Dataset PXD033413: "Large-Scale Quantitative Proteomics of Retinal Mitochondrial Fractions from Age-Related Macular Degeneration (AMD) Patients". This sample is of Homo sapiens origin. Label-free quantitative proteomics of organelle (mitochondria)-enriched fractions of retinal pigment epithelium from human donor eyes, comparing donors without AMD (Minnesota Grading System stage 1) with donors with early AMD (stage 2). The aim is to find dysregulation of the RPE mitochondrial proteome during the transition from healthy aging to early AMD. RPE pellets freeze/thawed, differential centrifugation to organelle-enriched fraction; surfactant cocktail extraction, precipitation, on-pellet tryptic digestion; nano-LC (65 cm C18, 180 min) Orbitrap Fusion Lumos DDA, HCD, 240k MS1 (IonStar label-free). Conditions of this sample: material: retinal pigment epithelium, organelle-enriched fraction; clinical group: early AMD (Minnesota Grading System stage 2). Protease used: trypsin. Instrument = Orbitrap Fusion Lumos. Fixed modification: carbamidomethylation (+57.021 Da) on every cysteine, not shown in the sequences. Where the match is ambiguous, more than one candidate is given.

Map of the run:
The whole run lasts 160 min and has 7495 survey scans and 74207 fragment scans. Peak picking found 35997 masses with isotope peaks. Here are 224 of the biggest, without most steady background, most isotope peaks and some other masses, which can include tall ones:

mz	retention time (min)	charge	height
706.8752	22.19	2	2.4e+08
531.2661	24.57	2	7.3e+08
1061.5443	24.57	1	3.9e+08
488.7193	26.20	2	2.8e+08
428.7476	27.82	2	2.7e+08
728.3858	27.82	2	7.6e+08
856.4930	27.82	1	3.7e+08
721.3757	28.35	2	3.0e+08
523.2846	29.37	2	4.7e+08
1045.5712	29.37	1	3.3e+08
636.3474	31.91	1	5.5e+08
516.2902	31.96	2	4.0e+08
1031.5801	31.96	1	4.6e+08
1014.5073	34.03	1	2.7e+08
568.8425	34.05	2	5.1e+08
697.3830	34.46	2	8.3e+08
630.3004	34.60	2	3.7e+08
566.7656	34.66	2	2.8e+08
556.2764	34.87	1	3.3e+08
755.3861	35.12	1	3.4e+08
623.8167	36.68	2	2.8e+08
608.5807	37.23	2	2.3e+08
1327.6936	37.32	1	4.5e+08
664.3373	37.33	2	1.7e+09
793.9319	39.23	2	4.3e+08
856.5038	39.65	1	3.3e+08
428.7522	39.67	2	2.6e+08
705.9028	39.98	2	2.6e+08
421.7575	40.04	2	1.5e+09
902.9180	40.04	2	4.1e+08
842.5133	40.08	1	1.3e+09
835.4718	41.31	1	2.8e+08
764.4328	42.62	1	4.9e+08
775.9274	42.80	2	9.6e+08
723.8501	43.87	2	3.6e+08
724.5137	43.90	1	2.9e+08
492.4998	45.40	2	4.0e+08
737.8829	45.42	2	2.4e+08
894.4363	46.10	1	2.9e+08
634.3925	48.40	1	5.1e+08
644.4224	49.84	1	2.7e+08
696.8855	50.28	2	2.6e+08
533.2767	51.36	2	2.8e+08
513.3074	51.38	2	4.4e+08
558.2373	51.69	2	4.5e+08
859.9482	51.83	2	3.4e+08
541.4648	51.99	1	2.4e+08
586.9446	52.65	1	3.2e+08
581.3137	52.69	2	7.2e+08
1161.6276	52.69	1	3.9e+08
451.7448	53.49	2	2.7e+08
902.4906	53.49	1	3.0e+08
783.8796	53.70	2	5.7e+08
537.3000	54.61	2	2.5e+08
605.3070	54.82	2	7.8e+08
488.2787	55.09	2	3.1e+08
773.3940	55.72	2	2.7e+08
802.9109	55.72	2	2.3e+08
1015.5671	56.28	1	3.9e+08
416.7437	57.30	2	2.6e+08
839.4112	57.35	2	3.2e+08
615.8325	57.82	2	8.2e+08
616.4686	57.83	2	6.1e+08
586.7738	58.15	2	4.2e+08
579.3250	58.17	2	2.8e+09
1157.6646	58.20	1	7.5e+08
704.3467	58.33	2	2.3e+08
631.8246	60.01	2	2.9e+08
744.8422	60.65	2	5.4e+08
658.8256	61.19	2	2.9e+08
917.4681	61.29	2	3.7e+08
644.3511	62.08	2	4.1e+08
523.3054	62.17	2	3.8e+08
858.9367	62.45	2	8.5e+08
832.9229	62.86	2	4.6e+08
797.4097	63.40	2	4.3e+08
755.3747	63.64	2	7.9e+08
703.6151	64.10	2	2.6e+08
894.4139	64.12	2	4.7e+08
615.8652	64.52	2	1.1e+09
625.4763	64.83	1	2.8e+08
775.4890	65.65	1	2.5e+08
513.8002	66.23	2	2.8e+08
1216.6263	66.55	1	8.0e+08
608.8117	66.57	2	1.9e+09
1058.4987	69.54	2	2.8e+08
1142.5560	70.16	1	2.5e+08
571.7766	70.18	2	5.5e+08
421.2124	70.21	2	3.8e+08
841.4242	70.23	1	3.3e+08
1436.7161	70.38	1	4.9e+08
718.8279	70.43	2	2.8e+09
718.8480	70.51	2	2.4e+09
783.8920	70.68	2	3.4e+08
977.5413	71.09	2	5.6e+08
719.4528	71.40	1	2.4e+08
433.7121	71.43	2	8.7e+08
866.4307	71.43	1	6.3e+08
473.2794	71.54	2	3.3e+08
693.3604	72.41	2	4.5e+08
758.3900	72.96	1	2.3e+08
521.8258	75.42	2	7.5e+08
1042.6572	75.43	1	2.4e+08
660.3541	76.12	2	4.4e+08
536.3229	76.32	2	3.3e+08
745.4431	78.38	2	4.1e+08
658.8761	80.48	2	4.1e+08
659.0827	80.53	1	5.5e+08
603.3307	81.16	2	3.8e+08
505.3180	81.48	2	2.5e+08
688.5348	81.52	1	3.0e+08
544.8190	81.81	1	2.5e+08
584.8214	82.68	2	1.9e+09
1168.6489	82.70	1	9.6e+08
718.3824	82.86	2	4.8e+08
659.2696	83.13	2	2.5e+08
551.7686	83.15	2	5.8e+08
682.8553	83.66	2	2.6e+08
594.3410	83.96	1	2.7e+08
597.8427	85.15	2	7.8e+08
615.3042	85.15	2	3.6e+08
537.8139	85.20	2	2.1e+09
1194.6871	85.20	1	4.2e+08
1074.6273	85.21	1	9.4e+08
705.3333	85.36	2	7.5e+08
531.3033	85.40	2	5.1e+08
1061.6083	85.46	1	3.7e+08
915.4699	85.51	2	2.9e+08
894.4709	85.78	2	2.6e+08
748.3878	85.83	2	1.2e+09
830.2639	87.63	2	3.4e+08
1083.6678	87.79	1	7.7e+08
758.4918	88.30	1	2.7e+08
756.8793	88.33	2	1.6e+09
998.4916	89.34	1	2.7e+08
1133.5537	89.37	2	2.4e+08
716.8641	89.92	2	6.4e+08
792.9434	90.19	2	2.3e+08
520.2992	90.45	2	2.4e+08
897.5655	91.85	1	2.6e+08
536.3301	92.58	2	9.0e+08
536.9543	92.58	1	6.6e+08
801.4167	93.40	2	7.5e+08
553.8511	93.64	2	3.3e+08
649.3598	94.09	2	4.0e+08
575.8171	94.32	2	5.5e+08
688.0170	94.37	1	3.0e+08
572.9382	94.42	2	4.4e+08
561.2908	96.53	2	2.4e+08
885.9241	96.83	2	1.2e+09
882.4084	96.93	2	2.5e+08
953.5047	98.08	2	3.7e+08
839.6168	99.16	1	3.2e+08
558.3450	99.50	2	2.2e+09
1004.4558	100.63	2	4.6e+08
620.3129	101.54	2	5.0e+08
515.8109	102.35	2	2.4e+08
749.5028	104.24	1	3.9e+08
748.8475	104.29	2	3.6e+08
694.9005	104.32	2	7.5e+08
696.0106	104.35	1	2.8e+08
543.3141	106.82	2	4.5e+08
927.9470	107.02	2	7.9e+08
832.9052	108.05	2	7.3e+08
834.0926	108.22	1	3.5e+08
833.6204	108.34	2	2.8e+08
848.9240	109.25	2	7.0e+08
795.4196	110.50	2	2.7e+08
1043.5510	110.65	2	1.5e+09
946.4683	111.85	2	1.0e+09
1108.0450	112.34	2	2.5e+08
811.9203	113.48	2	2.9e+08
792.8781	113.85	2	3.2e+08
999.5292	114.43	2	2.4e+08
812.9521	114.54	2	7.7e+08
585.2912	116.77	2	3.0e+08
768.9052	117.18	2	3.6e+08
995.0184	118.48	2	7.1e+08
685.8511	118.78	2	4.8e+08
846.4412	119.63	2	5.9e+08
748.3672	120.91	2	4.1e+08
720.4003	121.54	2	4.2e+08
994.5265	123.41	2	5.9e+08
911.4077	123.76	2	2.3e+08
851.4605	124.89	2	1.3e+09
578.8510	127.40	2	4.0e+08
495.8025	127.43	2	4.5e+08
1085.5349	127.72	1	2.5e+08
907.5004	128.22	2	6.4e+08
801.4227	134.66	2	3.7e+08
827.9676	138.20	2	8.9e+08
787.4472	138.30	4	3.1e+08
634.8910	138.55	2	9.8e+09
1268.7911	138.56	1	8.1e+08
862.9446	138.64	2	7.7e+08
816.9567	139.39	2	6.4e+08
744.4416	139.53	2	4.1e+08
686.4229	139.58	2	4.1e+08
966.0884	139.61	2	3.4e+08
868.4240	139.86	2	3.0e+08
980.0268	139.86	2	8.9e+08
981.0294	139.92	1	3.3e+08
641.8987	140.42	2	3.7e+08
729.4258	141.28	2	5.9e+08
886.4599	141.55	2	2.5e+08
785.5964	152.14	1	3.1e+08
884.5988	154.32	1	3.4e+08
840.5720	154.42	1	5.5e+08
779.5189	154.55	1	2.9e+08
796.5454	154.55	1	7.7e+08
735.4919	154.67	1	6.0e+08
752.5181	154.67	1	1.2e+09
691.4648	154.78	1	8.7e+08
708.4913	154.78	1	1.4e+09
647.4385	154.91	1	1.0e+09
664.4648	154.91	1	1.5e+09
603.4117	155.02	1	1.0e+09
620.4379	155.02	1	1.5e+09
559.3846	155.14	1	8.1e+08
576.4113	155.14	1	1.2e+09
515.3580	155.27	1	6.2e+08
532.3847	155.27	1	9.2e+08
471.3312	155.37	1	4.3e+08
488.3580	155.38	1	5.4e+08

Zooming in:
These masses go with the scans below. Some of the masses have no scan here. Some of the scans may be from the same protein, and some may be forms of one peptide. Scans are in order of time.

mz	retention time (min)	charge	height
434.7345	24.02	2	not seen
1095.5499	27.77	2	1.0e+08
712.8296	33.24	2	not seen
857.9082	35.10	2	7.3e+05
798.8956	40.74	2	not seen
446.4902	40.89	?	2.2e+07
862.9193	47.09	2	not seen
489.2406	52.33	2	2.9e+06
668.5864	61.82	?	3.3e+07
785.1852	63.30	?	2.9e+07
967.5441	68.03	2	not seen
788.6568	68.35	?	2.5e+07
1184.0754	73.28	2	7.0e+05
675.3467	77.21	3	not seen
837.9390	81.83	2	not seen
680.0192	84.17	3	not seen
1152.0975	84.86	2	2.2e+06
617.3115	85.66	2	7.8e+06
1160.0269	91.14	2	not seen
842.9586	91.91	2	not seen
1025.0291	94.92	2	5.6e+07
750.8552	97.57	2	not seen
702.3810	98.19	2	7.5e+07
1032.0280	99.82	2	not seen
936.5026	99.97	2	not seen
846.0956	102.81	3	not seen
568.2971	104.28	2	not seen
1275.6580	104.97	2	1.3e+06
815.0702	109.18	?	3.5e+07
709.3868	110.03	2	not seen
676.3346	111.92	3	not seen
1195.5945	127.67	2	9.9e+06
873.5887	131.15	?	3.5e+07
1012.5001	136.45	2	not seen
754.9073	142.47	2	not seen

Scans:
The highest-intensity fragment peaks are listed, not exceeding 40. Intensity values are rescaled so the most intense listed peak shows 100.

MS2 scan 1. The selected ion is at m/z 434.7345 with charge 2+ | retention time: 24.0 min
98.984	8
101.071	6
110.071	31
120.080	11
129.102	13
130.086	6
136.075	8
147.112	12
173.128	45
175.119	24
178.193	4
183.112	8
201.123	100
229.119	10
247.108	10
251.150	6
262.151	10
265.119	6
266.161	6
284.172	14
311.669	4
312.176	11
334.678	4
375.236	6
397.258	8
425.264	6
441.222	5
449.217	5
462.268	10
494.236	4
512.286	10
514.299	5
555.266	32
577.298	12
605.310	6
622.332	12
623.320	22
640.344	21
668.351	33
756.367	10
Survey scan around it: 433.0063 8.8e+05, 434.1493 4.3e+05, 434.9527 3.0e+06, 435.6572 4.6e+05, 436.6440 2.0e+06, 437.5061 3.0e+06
Suggested sequence: DLQHLSR (98%)
Peak identities:
98.984	8	?
101.071	6	imm. Q
110.071	31	imm. H
120.080	11	?
129.102	13	?
130.086	6	?
136.075	8	?
147.112	12	?
173.128	45	?
175.119	24	y1
178.193	4	?
183.112	8	?
201.123	100	a2
229.119	10	b2
247.108	10	?
251.150	6	internal HL
262.151	10	y2
265.119	6	?
266.161	6	?
284.172	14	?
311.669	4	?
312.176	11	?
334.678	4	?
375.236	6	y3
397.258	8	?
425.264	6	?
441.222	5	?
449.217	5	?
462.268	10	?
494.236	4	b4
512.286	10	?
514.299	5	?
555.266	32	?
577.298	12	?
605.310	6	?
622.332	12	?
623.320	22	y5-NH3
640.344	21	y5
668.351	33	?
756.367	10	?

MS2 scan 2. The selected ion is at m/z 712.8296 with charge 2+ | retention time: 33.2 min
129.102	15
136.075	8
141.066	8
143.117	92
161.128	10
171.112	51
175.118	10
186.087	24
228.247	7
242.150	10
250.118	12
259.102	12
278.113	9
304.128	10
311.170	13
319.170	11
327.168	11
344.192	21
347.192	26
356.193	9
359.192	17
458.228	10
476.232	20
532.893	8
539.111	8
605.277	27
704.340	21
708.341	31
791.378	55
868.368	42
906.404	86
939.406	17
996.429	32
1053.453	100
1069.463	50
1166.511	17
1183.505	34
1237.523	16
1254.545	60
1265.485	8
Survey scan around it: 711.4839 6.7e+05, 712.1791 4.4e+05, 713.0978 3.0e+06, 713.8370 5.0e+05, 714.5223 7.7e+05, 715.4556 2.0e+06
Suggested sequence: AVANYDSVEEGE(+14.02)K (70%); AVANYDSVEEGEK(+14.02) (15%)
The site of the modification is ambiguous.
Peak identities for the leading candidate:
129.102	15	y1-H2O
136.075	8	imm. Y
141.066	8	?
143.117	92	a2
161.128	10	?
171.112	51	b2
175.118	10	?
186.087	24	internal AN
228.247	7	?
242.150	10	b3
250.118	12	internal NY-CO
259.102	12	?
278.113	9	internal NY
304.128	10	?
311.170	13	?
319.170	11	?
327.168	11	?
344.192	21	?
347.192	26	y3
356.193	9	b4
359.192	17	?
458.228	10	y4-H2O
476.232	20	y4
532.893	8	?
539.111	8	?
605.277	27	y5
704.340	21	y6
708.341	31	?
791.378	55	y7
868.368	42	?
906.404	86	y8
939.406	17	?
996.429	32	?
1053.453	100	?
1069.463	50	y9
1166.511	17	?
1183.505	34	y10
1237.523	16	y11-NH3
1254.545	60	y11
1265.485	8	?

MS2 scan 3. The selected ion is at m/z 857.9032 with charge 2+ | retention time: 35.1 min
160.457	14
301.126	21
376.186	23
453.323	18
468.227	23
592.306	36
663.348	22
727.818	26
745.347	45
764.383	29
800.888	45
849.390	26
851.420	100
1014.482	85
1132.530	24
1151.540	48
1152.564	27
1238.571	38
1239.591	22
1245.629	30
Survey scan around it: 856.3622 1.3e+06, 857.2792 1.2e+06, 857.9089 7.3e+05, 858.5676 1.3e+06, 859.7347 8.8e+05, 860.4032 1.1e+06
Suggested sequence: FLDTSHYSTAGSSSVR (99%)
Peak identities:
160.457	14	?
301.126	21	internal HY
376.186	23	b3
453.323	18	?
468.227	23	?
592.306	36	y6
663.348	22	y7
727.818	26	y14++
745.347	45	?
764.383	29	y8
800.888	45	?
849.390	26	parent-NH3++
851.420	100	y9
1014.482	85	y10
1132.530	24	?
1151.540	48	y11
1152.564	27	?
1238.571	38	y12
1239.591	22	?
1245.629	30	?

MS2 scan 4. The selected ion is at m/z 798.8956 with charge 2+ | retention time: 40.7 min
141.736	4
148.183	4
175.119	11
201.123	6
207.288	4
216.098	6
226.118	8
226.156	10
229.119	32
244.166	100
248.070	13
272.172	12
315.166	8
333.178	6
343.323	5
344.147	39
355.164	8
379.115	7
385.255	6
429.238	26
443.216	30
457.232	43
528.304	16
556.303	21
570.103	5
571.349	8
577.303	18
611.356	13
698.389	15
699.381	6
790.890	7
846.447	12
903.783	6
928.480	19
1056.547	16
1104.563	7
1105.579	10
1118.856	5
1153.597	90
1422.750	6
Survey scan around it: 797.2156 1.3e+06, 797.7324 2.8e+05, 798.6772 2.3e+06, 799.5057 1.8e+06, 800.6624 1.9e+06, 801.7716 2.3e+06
Suggested sequence: LDSQPQETSPELPR (99%)
Peak identities:
141.736	4	?
148.183	4	?
175.119	11	y1
201.123	6	a2
207.288	4	?
216.098	6	?
226.118	8	?
226.156	10	?
229.119	32	b2
244.166	100	?
248.070	13	?
272.172	12	y2
315.166	8	?
333.178	6	?
343.323	5	?
344.147	39	?
355.164	8	internal PQE
379.115	7	?
385.255	6	y3
429.238	26	?
443.216	30	?
457.232	43	?
528.304	16	?
556.303	21	?
570.103	5	?
571.349	8	?
577.303	18	y10++
611.356	13	y5
698.389	15	y6
699.381	6	?
790.890	7	?
846.447	12	?
903.783	6	?
928.480	19	y8
1056.547	16	y9
1104.563	7	?
1105.579	10	?
1118.856	5	?
1153.597	90	y10
1422.750	6	?

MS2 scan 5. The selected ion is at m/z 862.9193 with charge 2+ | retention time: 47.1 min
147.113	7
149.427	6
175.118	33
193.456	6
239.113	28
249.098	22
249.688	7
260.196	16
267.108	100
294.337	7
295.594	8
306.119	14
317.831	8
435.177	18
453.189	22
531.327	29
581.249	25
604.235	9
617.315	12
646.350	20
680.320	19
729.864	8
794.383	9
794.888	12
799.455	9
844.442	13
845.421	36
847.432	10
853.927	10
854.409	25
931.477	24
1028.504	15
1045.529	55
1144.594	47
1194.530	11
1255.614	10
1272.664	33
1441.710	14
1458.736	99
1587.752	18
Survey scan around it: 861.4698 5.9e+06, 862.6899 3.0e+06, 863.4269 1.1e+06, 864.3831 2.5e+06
Suggested sequence: HEWQVNGLDDIKDR (99%)
Peak identities:
147.113	7	?
149.427	6	?
175.118	33	y1
193.456	6	?
239.113	28	a2
249.098	22	b2-H2O
249.688	7	?
260.196	16	?
267.108	100	b2
294.337	7	?
295.594	8	?
306.119	14	?
317.831	8	?
435.177	18	b3-H2O
453.189	22	b3
531.327	29	y4
581.249	25	b4
604.235	9	?
617.315	12	?
646.350	20	y5
680.320	19	b5
729.864	8	y12++
794.383	9	y13++
794.888	12	y13++ isotope
799.455	9	?
844.442	13	?
845.421	36	?
847.432	10	?
853.927	10	parent-H2O++
854.409	25	parent-NH3++
931.477	24	y8
1028.504	15	y9-NH3
1045.529	55	y9
1144.594	47	y10
1194.530	11	b10
1255.614	10	y11-NH3
1272.664	33	y11
1441.710	14	y12-NH3
1458.736	99	y12
1587.752	18	y13

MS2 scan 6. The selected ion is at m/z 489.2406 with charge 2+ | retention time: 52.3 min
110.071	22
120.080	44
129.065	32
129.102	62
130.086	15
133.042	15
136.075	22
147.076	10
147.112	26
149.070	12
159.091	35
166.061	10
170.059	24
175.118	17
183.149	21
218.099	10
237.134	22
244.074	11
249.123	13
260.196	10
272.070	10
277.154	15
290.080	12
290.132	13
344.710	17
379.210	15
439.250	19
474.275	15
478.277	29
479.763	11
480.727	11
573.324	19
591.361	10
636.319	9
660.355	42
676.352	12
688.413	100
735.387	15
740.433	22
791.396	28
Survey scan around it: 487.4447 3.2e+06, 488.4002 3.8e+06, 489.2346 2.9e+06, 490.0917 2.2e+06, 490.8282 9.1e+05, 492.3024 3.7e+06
Suggested sequence: WMSPESLK (99%)
Peak identities:
110.071	22	?
120.080	44	?
129.065	32	?
129.102	62	y1-H2O
130.086	15	y1-NH3
133.042	15	?
136.075	22	?
147.076	10	?
147.112	26	y1
149.070	12	?
159.091	35	imm. W
166.061	10	?
170.059	24	?
175.118	17	?
183.149	21	?
218.099	10	?
237.134	22	?
244.074	11	?
249.123	13	?
260.196	10	y2
272.070	10	?
277.154	15	?
290.080	12	?
290.132	13	a2
344.710	17	?
379.210	15	?
439.250	19	?
474.275	15	?
478.277	29	?
479.763	11	?
480.727	11	parent-NH3++
573.324	19	y5
591.361	10	?
636.319	9	?
660.355	42	y6
676.352	12	?
688.413	100	?
735.387	15	?
740.433	22	?
791.396	28	y7

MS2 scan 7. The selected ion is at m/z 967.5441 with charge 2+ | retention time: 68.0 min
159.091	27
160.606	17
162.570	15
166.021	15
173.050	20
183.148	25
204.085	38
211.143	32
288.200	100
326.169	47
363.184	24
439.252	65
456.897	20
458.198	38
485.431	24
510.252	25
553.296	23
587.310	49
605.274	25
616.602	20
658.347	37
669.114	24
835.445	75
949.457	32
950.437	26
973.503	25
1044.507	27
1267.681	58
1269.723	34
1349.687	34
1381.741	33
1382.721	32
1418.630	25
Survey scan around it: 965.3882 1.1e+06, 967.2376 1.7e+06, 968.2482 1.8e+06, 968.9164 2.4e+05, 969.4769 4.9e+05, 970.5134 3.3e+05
Suggested sequence: LPLDINPVVHPHGHIFK with an M+1 precursor (85%)
Peak identities:
159.091	27	?
160.606	17	?
162.570	15	?
166.021	15	?
173.050	20	?
183.148	25	a2
204.085	38	?
211.143	32	b2
288.200	100	?
326.169	47	internal PLD
363.184	24	?
439.252	65	b4
456.897	20	?
458.198	38	?
485.431	24	?
510.252	25	?
553.296	23	internal PLDIN
587.310	49	?
605.274	25	?
616.602	20	?
658.347	37	b12-NH3++
669.114	24	?
835.445	75	y7
949.457	32	?
950.437	26	?
973.503	25	?
1044.507	27	?
1267.681	58	y11
1269.723	34	?
1349.687	34	?
1381.741	33	y12
1382.721	32	?
1418.630	25	?

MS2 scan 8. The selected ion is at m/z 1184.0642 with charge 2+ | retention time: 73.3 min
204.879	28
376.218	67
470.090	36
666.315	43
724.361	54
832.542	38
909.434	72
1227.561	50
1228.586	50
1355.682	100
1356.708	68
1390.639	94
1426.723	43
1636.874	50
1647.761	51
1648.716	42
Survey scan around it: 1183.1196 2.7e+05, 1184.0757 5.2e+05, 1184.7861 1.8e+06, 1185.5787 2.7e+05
Suggested sequence: IIM(+15.99)TSSASGIYGNFGQANYSAAK (90%)
Peak identities:
204.879	28	?
376.218	67	y4
470.090	36	?
666.315	43	?
724.361	54	y7
832.542	38	?
909.434	72	y9
1227.561	50	y12
1228.586	50	?
1355.682	100	?
1356.708	68	?
1390.639	94	y13
1426.723	43	?
1636.874	50	?
1647.761	51	y16
1648.716	42	?

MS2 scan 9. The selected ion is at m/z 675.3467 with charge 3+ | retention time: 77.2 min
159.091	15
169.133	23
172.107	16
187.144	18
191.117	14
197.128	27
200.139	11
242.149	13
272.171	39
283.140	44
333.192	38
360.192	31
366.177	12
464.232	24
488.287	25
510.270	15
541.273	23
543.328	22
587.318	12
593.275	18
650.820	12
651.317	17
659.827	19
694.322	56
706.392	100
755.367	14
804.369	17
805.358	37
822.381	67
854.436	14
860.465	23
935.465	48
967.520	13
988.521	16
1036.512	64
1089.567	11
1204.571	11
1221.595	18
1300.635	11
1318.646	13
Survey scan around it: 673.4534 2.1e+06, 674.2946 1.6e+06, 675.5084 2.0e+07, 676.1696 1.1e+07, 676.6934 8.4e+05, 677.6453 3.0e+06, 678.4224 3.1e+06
Suggested sequence: FAKPVYPGQTLQTEMWK (99%)
Peak identities:
159.091	15	imm. W
169.133	23	internal PV-CO
172.107	16	?
187.144	18	?
191.117	14	a2
197.128	27	internal PV
200.139	11	internal AK
242.149	13	internal LQ
272.171	39	b5++
283.140	44	internal PGQ
333.192	38	y2
360.192	31	internal PVY
366.177	12	?
464.232	24	y3
488.287	25	internal KPVY
510.270	15	?
541.273	23	?
543.328	22	b5
587.318	12	?
593.275	18	y4
650.820	12	y11-H2O++
651.317	17	y11-NH3++
659.827	19	y11++
694.322	56	y5
706.392	100	b6
755.367	14	?
804.369	17	y6-H2O
805.358	37	y6-NH3
822.381	67	y6
854.436	14	?
860.465	23	b8
935.465	48	y7
967.520	13	?
988.521	16	b9
1036.512	64	y8
1089.567	11	b10
1204.571	11	y10-NH3
1221.595	18	y10
1300.635	11	y11-H2O
1318.646	13	y11

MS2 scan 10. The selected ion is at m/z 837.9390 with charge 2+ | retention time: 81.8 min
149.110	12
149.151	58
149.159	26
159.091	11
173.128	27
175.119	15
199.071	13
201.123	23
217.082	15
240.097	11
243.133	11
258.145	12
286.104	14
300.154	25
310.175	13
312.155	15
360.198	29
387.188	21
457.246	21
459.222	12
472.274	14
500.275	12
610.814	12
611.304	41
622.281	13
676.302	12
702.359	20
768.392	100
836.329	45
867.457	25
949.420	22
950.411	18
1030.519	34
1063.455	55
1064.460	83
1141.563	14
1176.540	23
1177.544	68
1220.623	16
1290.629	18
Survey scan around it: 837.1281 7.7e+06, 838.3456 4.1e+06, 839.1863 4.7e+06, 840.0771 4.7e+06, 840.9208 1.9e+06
Suggested sequence: no reliable match
A peptide near this m/z would explain some peaks: SLGELINICSNDGQR, charge 2, m/z 838.40; its peaks: 175.119 y1 | 201.123 b2 | 258.145 b3 | 360.198 y3 | 387.188 b4 | 500.275 b5 | 676.302 y6 | 836.329 y7 | 949.420 y8 | 1063.455 y9 | 1176.540 y10

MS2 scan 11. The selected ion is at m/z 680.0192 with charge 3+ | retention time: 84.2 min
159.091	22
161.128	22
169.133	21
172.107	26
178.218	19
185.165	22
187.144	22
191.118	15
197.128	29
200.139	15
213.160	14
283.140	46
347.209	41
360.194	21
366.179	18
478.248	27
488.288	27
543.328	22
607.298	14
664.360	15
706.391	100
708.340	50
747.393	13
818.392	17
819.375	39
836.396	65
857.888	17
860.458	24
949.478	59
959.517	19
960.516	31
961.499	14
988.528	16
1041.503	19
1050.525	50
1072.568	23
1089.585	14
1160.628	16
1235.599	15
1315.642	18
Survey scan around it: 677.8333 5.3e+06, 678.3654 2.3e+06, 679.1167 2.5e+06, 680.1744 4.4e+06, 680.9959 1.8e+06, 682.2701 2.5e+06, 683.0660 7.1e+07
Suggested sequence: no peptide assigned

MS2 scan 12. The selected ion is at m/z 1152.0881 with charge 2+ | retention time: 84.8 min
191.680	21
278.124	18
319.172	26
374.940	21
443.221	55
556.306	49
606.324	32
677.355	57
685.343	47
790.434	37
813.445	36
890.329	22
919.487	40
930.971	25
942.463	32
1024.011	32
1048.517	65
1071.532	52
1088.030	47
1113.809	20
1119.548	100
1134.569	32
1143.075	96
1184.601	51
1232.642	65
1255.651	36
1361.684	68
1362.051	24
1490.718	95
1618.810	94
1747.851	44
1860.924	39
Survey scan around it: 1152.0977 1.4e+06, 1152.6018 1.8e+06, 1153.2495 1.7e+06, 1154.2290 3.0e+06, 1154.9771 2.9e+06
Suggested sequence: KQADLEKEELAEELASSLSGR (99%)
Peak identities:
191.680	21	?
278.124	18	?
319.172	26	y3
374.940	21	?
443.221	55	b4
556.306	49	b5
606.324	32	y6
677.355	57	y7
685.343	47	b6
790.434	37	y8
813.445	36	b7
890.329	22	?
919.487	40	y9
930.971	25	y17++
942.463	32	b8
1024.011	32	y19++
1048.517	65	y10
1071.532	52	b9
1088.030	47	y20++
1113.809	20	?
1119.548	100	y11
1134.569	32	?
1143.075	96	parent-H2O++
1184.601	51	b10
1232.642	65	y12
1255.651	36	b11
1361.684	68	y13
1362.051	24	?
1490.718	95	y14
1618.810	94	y15
1747.851	44	y16
1860.924	39	y17

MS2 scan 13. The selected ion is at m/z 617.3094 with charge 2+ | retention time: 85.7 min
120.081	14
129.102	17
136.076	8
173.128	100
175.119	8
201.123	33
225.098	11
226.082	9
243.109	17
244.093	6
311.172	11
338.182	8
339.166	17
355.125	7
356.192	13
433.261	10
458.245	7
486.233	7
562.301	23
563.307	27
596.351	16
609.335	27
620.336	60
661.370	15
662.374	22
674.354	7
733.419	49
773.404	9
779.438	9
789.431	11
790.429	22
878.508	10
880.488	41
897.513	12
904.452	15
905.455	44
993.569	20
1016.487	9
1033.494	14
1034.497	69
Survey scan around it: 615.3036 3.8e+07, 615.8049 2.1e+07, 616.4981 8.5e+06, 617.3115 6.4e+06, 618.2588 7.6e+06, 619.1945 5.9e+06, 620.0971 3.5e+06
Suggested sequence: SLEDQVE(+14.02)MLR (60%); SLEDQVEMLR(+14.02) (10%)
The site of the modification is ambiguous.
Peak identities for the leading candidate:
120.081	14	?
129.102	17	?
136.076	8	?
173.128	100	a2
175.119	8	y1
201.123	33	b2
225.098	11	?
226.082	9	?
243.109	17	?
244.093	6	?
311.172	11	?
338.182	8	?
339.166	17	?
355.125	7	?
356.192	13	?
433.261	10	?
458.245	7	?
486.233	7	?
562.301	23	y4
563.307	27	?
596.351	16	?
609.335	27	?
620.336	60	?
661.370	15	y5
662.374	22	?
674.354	7	?
733.419	49	?
773.404	9	?
779.438	9	?
789.431	11	y6
790.429	22	?
878.508	10	?
880.488	41	?
897.513	12	?
904.452	15	y7
905.455	44	?
993.569	20	?
1016.487	9	?
1033.494	14	y8
1034.497	69	?

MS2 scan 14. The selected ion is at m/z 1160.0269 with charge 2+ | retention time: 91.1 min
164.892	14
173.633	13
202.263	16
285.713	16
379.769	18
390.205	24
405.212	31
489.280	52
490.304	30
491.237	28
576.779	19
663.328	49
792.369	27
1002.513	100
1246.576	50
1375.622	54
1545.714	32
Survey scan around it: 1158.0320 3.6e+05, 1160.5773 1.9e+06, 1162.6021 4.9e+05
Suggested sequence: no peptide assigned

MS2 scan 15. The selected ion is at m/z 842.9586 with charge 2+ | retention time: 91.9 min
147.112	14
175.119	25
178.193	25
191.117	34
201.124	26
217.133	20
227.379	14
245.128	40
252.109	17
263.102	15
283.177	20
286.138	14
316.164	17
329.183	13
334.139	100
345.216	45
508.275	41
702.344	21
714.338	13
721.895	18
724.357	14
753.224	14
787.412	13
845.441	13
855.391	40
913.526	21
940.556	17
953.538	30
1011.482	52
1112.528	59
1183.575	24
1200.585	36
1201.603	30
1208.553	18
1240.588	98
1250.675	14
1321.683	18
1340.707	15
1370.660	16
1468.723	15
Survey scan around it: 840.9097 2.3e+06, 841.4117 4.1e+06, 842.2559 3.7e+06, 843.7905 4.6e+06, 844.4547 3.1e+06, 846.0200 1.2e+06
Suggested sequence: unassigned
A peptide near this m/z would explain some peaks: AFDLGATGVMTDYPTK, charge 2, m/z 843.90; its peaks: 147.112 y1 | 334.139 b3 | 345.216 y3 | 508.275 y4 | 855.391 y7 | 1011.482 y9 | 1112.528 y10 | 1240.588 y12

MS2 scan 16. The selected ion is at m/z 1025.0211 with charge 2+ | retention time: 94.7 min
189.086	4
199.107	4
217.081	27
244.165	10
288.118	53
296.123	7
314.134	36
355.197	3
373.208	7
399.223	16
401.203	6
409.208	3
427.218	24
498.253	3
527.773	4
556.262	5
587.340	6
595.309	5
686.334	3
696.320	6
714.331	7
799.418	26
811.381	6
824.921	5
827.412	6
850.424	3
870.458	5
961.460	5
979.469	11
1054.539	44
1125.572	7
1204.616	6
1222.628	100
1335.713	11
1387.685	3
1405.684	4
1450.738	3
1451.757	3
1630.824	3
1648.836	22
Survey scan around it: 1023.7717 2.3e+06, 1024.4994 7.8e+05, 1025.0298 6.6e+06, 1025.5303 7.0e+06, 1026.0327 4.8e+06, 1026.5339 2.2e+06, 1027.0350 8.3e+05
Suggested sequence: SEALPTDLPAPSAPDLTEPK (99%)
Peak identities:
189.086	4	a2
199.107	4	internal PT
217.081	27	b2
244.165	10	y2
288.118	53	b3
296.123	7	internal PTD-H2O
314.134	36	internal PTD
355.197	3	y3-H2O
373.208	7	y3
399.223	16	?
401.203	6	b4
409.208	3	?
427.218	24	internal LPTD
498.253	3	b5
527.773	4	y10++
556.262	5	internal PDLTE
587.340	6	y5
595.309	5	internal PTDLPA
686.334	3	a7
696.320	6	b7-H2O
714.331	7	b7
799.418	26	y7
811.381	6	?
824.921	5	y16++
827.412	6	b8
850.424	3	?
870.458	5	y8
961.460	5	?
979.469	11	?
1054.539	44	y10
1125.572	7	y11
1204.616	6	y12-H2O
1222.628	100	y12
1335.713	11	y13
1387.685	3	?
1405.684	4	?
1450.738	3	y14
1451.757	3	?
1630.824	3	y16-H2O
1648.836	22	y16

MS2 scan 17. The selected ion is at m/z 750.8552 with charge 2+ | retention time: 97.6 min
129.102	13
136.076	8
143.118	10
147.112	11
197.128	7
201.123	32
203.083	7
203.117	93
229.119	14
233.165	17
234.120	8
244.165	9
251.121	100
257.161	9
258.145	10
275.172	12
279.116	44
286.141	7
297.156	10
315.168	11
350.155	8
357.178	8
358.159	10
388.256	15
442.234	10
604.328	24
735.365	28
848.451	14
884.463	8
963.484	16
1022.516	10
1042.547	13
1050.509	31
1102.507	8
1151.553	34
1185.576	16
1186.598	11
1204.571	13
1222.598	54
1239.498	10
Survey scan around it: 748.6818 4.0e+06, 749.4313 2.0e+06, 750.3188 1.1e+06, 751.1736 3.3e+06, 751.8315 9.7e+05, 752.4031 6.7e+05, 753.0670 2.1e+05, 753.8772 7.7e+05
Suggested sequence: FMATSDLMSELQK (99%)
Peak identities:
129.102	13	y1-H2O
136.076	8	?
143.118	10	?
147.112	11	y1
197.128	7	?
201.123	32	internal DL-CO
203.083	7	internal MA
203.117	93	?
229.119	14	internal DL
233.165	17	?
234.120	8	?
244.165	9	?
251.121	100	a2
257.161	9	y2-H2O
258.145	10	y2-NH3
275.172	12	y2
279.116	44	b2
286.141	7	?
297.156	10	?
315.168	11	?
350.155	8	b3
357.178	8	?
358.159	10	?
388.256	15	y3
442.234	10	?
604.328	24	y5
735.365	28	y6
848.451	14	y7
884.463	8	?
963.484	16	y8
1022.516	10	?
1042.547	13	?
1050.509	31	y9
1102.507	8	?
1151.553	34	y10
1185.576	16	?
1186.598	11	?
1204.571	13	y11-H2O
1222.598	54	y11
1239.498	10	?

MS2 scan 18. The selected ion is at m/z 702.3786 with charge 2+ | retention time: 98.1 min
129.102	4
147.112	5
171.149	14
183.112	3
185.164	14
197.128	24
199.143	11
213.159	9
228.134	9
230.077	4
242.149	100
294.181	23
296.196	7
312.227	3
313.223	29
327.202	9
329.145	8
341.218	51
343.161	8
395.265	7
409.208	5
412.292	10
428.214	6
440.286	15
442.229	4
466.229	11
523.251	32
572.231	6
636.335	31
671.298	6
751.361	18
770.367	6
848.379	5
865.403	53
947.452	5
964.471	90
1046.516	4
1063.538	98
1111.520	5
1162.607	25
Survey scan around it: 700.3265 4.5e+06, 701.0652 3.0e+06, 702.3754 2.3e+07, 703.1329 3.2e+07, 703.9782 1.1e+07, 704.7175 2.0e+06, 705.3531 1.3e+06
Suggested sequence: GALVVVNDLGGDFK (99%)
Peak identities:
129.102	4	y1-H2O
147.112	5	y1
171.149	14	internal VV-CO
183.112	3	?
185.164	14	internal LV-CO
197.128	24	?
199.143	11	internal VV
213.159	9	internal LV
228.134	9	internal LGG
230.077	4	internal ND
242.149	100	b3
294.181	23	y2
296.196	7	?
312.227	3	internal LVV
313.223	29	a4
327.202	9	?
329.145	8	internal VND
341.218	51	b4
343.161	8	internal NDL
395.265	7	?
409.208	5	y3
412.292	10	a5
428.214	6	internal VVND
440.286	15	b5
442.229	4	internal VNDL
466.229	11	y4
523.251	32	y5
572.231	6	?
636.335	31	y6
671.298	6	?
751.361	18	y7
770.367	6	?
848.379	5	y8-NH3
865.403	53	y8
947.452	5	y9-NH3
964.471	90	y9
1046.516	4	y10-NH3
1063.538	98	y10
1111.520	5	?
1162.607	25	y11

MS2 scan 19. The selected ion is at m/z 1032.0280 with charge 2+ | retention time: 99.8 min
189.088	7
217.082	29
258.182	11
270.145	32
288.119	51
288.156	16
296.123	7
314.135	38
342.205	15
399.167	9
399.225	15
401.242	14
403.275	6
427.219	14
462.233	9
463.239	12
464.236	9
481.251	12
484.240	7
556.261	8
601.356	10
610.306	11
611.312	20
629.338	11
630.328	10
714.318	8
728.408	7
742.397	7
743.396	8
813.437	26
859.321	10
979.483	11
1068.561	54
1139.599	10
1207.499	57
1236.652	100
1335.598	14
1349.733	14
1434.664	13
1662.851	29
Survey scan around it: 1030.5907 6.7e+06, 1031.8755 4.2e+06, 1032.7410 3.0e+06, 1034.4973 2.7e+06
Suggested sequence: SEALPTDLPAPSAPDLTE(+14.02)PK (20%); SEALPTDLPAPSAPDLTEPK(+14.02) (5%)
The site of the modification is ambiguous.
Peak identities for the leading candidate:
189.088	7	a2
217.082	29	b2
258.182	11	?
270.145	32	?
288.119	51	b3
288.156	16	?
296.123	7	internal PTD-H2O
314.135	38	internal PTD
342.205	15	?
399.167	9	?
399.225	15	?
401.242	14	?
403.275	6	?
427.219	14	internal LPTD
462.233	9	?
463.239	12	?
464.236	9	?
481.251	12	?
484.240	7	?
556.261	8	?
601.356	10	y5
610.306	11	?
611.312	20	?
629.338	11	?
630.328	10	?
714.318	8	?
728.408	7	?
742.397	7	?
743.396	8	?
813.437	26	y7
859.321	10	?
979.483	11	?
1068.561	54	y10
1139.599	10	y11
1207.499	57	?
1236.652	100	y12
1335.598	14	?
1349.733	14	y13
1434.664	13	?
1662.851	29	y16

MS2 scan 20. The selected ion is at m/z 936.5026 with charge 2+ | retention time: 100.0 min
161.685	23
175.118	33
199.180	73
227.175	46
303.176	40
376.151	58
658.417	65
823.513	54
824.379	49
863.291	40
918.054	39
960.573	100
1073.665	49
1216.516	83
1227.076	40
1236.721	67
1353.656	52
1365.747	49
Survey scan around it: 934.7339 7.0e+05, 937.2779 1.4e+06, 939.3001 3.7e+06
Suggested sequence: YTELEYIHALTLLHR (90%)
Peak identities:
161.685	23	?
175.118	33	y1
199.180	73	internal LL-CO
227.175	46	internal LL
303.176	40	?
376.151	58	b3-H2O
658.417	65	?
823.513	54	y7
824.379	49	?
863.291	40	?
918.054	39	?
960.573	100	y8
1073.665	49	y9
1216.516	83	?
1227.076	40	?
1236.721	67	y10
1353.656	52	?
1365.747	49	y11

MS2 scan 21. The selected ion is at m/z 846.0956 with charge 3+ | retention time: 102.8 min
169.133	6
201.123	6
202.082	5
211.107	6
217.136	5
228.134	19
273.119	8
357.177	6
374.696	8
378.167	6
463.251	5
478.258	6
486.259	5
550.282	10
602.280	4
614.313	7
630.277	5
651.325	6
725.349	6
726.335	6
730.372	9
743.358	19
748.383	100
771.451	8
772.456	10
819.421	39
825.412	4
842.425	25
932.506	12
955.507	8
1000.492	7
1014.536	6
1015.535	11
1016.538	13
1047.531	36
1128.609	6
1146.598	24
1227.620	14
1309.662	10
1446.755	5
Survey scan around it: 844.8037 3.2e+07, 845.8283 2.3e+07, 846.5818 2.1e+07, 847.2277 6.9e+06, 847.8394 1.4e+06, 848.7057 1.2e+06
Suggested sequence: VQETGDIVISNAYVDLAPTSGTSAK (99%)
Peak identities:
169.133	6	?
201.123	6	y2-NH3
202.082	5	internal SN
211.107	6	b2-NH3
217.136	5	?
228.134	19	b2
273.119	8	internal SNA
357.177	6	b3
374.696	8	y8++
378.167	6	internal YVD
463.251	5	y5
478.258	6	?
486.259	5	?
550.282	10	y6
602.280	4	a6
614.313	7	?
630.277	5	b6
651.325	6	y7
725.349	6	b7-H2O
726.335	6	b7-NH3
730.372	9	y8-H2O
743.358	19	b7
748.383	100	y8
771.451	8	?
772.456	10	?
819.421	39	y9
825.412	4	?
842.425	25	b8
932.506	12	y10
955.507	8	b9
1000.492	7	?
1014.536	6	?
1015.535	11	?
1016.538	13	?
1047.531	36	y11
1128.609	6	?
1146.598	24	y12
1227.620	14	b12
1309.662	10	y13
1446.755	5	?

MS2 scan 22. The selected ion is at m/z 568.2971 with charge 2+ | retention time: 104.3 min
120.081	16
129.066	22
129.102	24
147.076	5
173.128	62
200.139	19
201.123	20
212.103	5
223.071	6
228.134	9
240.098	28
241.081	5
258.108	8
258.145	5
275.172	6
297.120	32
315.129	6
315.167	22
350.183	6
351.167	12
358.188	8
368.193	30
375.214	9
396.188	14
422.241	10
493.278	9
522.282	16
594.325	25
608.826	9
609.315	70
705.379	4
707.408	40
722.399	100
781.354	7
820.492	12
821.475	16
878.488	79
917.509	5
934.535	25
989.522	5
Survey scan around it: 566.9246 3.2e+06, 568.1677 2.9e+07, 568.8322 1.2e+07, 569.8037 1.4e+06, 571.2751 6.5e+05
Suggested sequence: EQGVLSFWR(+14.02) (90%)
Peak identities:
120.081	16	imm. F
129.066	22	?
129.102	24	?
147.076	5	?
173.128	62	internal LS-CO
200.139	19	?
201.123	20	internal LS
212.103	5	?
223.071	6	?
228.134	9	?
240.098	28	b2-H2O
241.081	5	b2-NH3
258.108	8	b2
258.145	5	?
275.172	6	?
297.120	32	b3-H2O
315.129	6	b3
315.167	22	?
350.183	6	?
351.167	12	?
358.188	8	y2-NH3
368.193	30	?
375.214	9	y2
396.188	14	b4-H2O
422.241	10	?
493.278	9	?
522.282	16	y3
594.325	25	?
608.826	9	?
609.315	70	y4
705.379	4	y5-NH3
707.408	40	?
722.399	100	y5
781.354	7	?
820.492	12	?
821.475	16	?
878.488	79	y7
917.509	5	?
934.535	25	?
989.522	5	y8-NH3

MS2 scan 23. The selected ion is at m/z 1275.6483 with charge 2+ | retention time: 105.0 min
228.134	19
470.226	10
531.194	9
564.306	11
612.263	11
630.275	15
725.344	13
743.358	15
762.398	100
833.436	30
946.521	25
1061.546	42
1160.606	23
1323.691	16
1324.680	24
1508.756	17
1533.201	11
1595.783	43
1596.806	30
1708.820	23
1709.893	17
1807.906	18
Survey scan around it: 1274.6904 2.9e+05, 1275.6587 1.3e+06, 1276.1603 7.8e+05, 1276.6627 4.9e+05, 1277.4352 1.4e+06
Suggested sequence: unassigned

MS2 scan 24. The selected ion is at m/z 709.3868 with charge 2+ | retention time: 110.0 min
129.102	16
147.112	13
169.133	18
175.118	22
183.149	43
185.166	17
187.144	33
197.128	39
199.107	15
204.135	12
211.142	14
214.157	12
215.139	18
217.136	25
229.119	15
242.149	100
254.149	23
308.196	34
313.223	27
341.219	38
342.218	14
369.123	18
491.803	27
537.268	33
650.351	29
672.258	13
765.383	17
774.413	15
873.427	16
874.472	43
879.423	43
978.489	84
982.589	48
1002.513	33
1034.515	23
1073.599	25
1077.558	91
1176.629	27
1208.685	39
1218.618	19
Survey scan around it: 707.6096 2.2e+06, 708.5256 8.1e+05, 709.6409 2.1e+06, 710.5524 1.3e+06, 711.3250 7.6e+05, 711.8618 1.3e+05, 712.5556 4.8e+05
Suggested sequence: unassigned

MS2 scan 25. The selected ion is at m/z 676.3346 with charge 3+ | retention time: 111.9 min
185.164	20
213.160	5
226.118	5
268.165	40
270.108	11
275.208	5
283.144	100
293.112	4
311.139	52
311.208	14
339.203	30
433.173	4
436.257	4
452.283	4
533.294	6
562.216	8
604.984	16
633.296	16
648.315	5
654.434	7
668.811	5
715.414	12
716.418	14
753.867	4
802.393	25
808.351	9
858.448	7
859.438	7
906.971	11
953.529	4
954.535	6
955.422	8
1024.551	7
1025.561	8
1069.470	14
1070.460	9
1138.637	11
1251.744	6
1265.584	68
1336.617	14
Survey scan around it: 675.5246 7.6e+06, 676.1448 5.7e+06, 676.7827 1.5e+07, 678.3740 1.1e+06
Suggested sequence: FYLPGLAPVNFCDEEKK (99%)
Peak identities:
185.164	20	?
213.160	5	?
226.118	5	?
268.165	40	internal LPG
270.108	11	?
275.208	5	y2
283.144	100	a2
293.112	4	?
311.139	52	b2
311.208	14	?
339.203	30	internal PGLA
433.173	4	?
436.257	4	internal PGLAP
452.283	4	?
533.294	6	y4
562.216	8	?
604.984	16	?
633.296	16	y10++
648.315	5	y5
654.434	7	?
668.811	5	y11++
715.414	12	?
716.418	14	?
753.867	4	y13++
802.393	25	y14++
808.351	9	y6
858.448	7	?
859.438	7	?
906.971	11	?
953.529	4	?
954.535	6	?
955.422	8	y7
1024.551	7	?
1025.561	8	?
1069.470	14	y8
1070.460	9	?
1138.637	11	?
1251.744	6	?
1265.584	68	y10
1336.617	14	y11

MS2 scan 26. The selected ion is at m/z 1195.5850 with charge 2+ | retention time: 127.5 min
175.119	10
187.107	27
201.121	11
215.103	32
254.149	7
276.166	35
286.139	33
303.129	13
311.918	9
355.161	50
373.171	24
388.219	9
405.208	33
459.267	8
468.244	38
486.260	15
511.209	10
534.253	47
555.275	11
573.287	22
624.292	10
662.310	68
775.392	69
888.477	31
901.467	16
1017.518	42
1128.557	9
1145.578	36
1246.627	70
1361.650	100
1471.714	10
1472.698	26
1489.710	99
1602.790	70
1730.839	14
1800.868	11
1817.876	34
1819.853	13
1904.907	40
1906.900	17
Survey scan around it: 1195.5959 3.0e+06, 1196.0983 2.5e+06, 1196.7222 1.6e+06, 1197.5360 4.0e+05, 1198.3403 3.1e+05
Suggested sequence: DVASLSSQLQDTQELLQEETR (99%)
Peak identities:
175.119	10	y1
187.107	27	a2
201.121	11	?
215.103	32	b2
254.149	7	?
276.166	35	y2
286.139	33	b3
303.129	13	internal SSQ
311.918	9	?
355.161	50	b4-H2O
373.171	24	b4
388.219	9	?
405.208	33	y3
459.267	8	?
468.244	38	b5-H2O
486.260	15	?
511.209	10	?
534.253	47	y4
555.275	11	b6-H2O
573.287	22	b6
624.292	10	?
662.310	68	y5
775.392	69	y6
888.477	31	y7
901.467	16	b9
1017.518	42	y8
1128.557	9	y9-NH3
1145.578	36	y9
1246.627	70	y10
1361.650	100	y11
1471.714	10	?
1472.698	26	?
1489.710	99	y12
1602.790	70	y13
1730.839	14	y14
1800.868	11	y15-NH3
1817.876	34	y15
1819.853	13	?
1904.907	40	y16
1906.900	17	?

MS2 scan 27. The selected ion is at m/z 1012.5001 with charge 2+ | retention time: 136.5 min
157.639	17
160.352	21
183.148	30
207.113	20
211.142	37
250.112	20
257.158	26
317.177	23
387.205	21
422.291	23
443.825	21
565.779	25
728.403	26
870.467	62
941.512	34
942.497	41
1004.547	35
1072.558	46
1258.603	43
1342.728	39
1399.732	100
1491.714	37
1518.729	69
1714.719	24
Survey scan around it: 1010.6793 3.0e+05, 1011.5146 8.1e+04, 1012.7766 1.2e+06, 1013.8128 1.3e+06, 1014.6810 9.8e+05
Suggested sequence: SFIGTPYWMAPEVAAVER (90%)
Peak identities:
157.639	17	?
160.352	21	?
183.148	30	?
207.113	20	a2
211.142	37	?
250.112	20	?
257.158	26	?
317.177	23	?
387.205	21	b4-H2O
422.291	23	?
443.825	21	?
565.779	25	?
728.403	26	?
870.467	62	y8
941.512	34	y9
942.497	41	?
1004.547	35	?
1072.558	46	y10
1258.603	43	y11
1342.728	39	?
1399.732	100	?
1491.714	37	?
1518.729	69	y13
1714.719	24	?

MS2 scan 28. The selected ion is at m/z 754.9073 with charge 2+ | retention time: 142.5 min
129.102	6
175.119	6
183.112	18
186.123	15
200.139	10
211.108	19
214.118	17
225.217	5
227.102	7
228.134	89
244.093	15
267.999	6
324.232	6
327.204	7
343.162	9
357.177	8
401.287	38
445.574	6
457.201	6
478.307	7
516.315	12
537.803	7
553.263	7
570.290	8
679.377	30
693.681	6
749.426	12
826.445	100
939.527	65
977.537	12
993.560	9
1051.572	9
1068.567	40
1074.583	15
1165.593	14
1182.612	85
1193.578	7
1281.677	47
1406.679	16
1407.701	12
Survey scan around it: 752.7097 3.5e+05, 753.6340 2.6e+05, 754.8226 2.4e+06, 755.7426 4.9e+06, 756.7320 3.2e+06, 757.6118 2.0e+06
Suggested sequence: INVNEIFYD(+14.02)LVR (35%); INVNEIFYDLVR(+14.02) (25%)
The site of the modification is ambiguous.
Peak identities for the leading candidate:
129.102	6	?
175.119	6	y1
183.112	18	?
186.123	15	internal NV-CO
200.139	10	a2
211.108	19	b2-NH3
214.118	17	internal NV
225.217	5	?
227.102	7	?
228.134	89	b2
244.093	15	internal NE
267.999	6	?
324.232	6	?
327.204	7	b3
343.162	9	internal VNE
357.177	8	internal NEI
401.287	38	?
445.574	6	?
457.201	6	internal NVNE
478.307	7	?
516.315	12	y4
537.803	7	?
553.263	7	b5-NH3
570.290	8	b5
679.377	30	y5
693.681	6	?
749.426	12	?
826.445	100	y6
939.527	65	y7
977.537	12	?
993.560	9	?
1051.572	9	?
1068.567	40	y8
1074.583	15	?
1165.593	14	y9-NH3
1182.612	85	y9
1193.578	7	?
1281.677	47	y10
1406.679	16	?
1407.701	12	?

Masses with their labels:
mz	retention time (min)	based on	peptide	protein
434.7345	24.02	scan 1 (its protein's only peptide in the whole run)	DLQHLSR	NHLH1 (rests on one peptide)
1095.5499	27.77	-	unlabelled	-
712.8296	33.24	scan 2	AVANYDSVEEGE(+14.02)K (site uncertain)	HSD17B4
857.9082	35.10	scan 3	FLDTSHYSTAGSSSVR	EXOC4
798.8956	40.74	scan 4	LDSQPQETSPELPR	TRAFD1
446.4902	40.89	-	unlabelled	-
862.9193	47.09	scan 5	HEWQVNGLDDIKDR	CFL2
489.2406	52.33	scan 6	WMSPESLK	IGF1R
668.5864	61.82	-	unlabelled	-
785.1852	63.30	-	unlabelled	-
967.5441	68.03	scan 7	LPLDINPVVHPHGHIFK with an M+1 precursor	TTLL12
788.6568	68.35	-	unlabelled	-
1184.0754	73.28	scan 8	IIM(+15.99)TSSASGIYGNFGQANYSAAK	HSD17B4
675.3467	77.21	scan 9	FAKPVYPGQTLQTEMWK	HSD17B4
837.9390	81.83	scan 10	unlabelled	-
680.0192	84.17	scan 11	unlabelled	-
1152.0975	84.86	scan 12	KQADLEKEELAEELASSLSGR	MYH11
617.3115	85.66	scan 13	SLEDQVE(+14.02)MLR (uncertain)	PRKCSH, if the peptide is right
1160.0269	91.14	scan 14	unlabelled	-
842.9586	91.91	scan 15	unlabelled	-
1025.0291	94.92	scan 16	SEALPTDLPAPSAPDLTEPK	PRKCSH
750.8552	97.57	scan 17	FMATSDLMSELQK	CAND2
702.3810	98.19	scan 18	GALVVVNDLGGDFK	HSD17B4
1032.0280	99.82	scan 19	SEALPTDLPAPSAPDLTE(+14.02)PK (only a guess)	PRKCSH, if the peptide is right
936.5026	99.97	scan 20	YTELEYIHALTLLHR	EXOC4
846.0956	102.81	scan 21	VQETGDIVISNAYVDLAPTSGTSAK	HSD17B4
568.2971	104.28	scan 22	EQGVLSFWR(+14.02)	SLC25A5 (or a close relative)
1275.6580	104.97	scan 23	unlabelled	-
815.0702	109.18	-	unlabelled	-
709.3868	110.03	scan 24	unlabelled	-
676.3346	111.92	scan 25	FYLPGLAPVNFCDEEKK	TM9SF2
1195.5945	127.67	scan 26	DVASLSSQLQDTQELLQEETR	MYH11
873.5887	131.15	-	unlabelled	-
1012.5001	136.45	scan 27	SFIGTPYWMAPEVAAVER	MAP4K2 (or a close relative)
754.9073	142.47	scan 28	INVNEIFYD(+14.02)LVR (only a guess)	RAP1B (or a close relative), if the peptide is right

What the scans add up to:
- Scans 2, 8, 9, 18 and 21: 5 peptides of Peroxisomal multifunctional enzyme type 2 (HSD17B4, P51659). These scans cover residues 33-46, 69-81, 146-168, 563-579 and 590-614 of its 736 residues.
- Scans 3 and 20: 2 peptides of Exocyst complex component 4 (EXOC4, Q96A65). These scans cover residues 241-256 and 920-934 of its 974 residues.
- Scans 12 and 26: 2 peptides of Myosin-11 (MYH11, P35749). These scans cover residues 1309-1329 and 1704-1724 of its 1972 residues.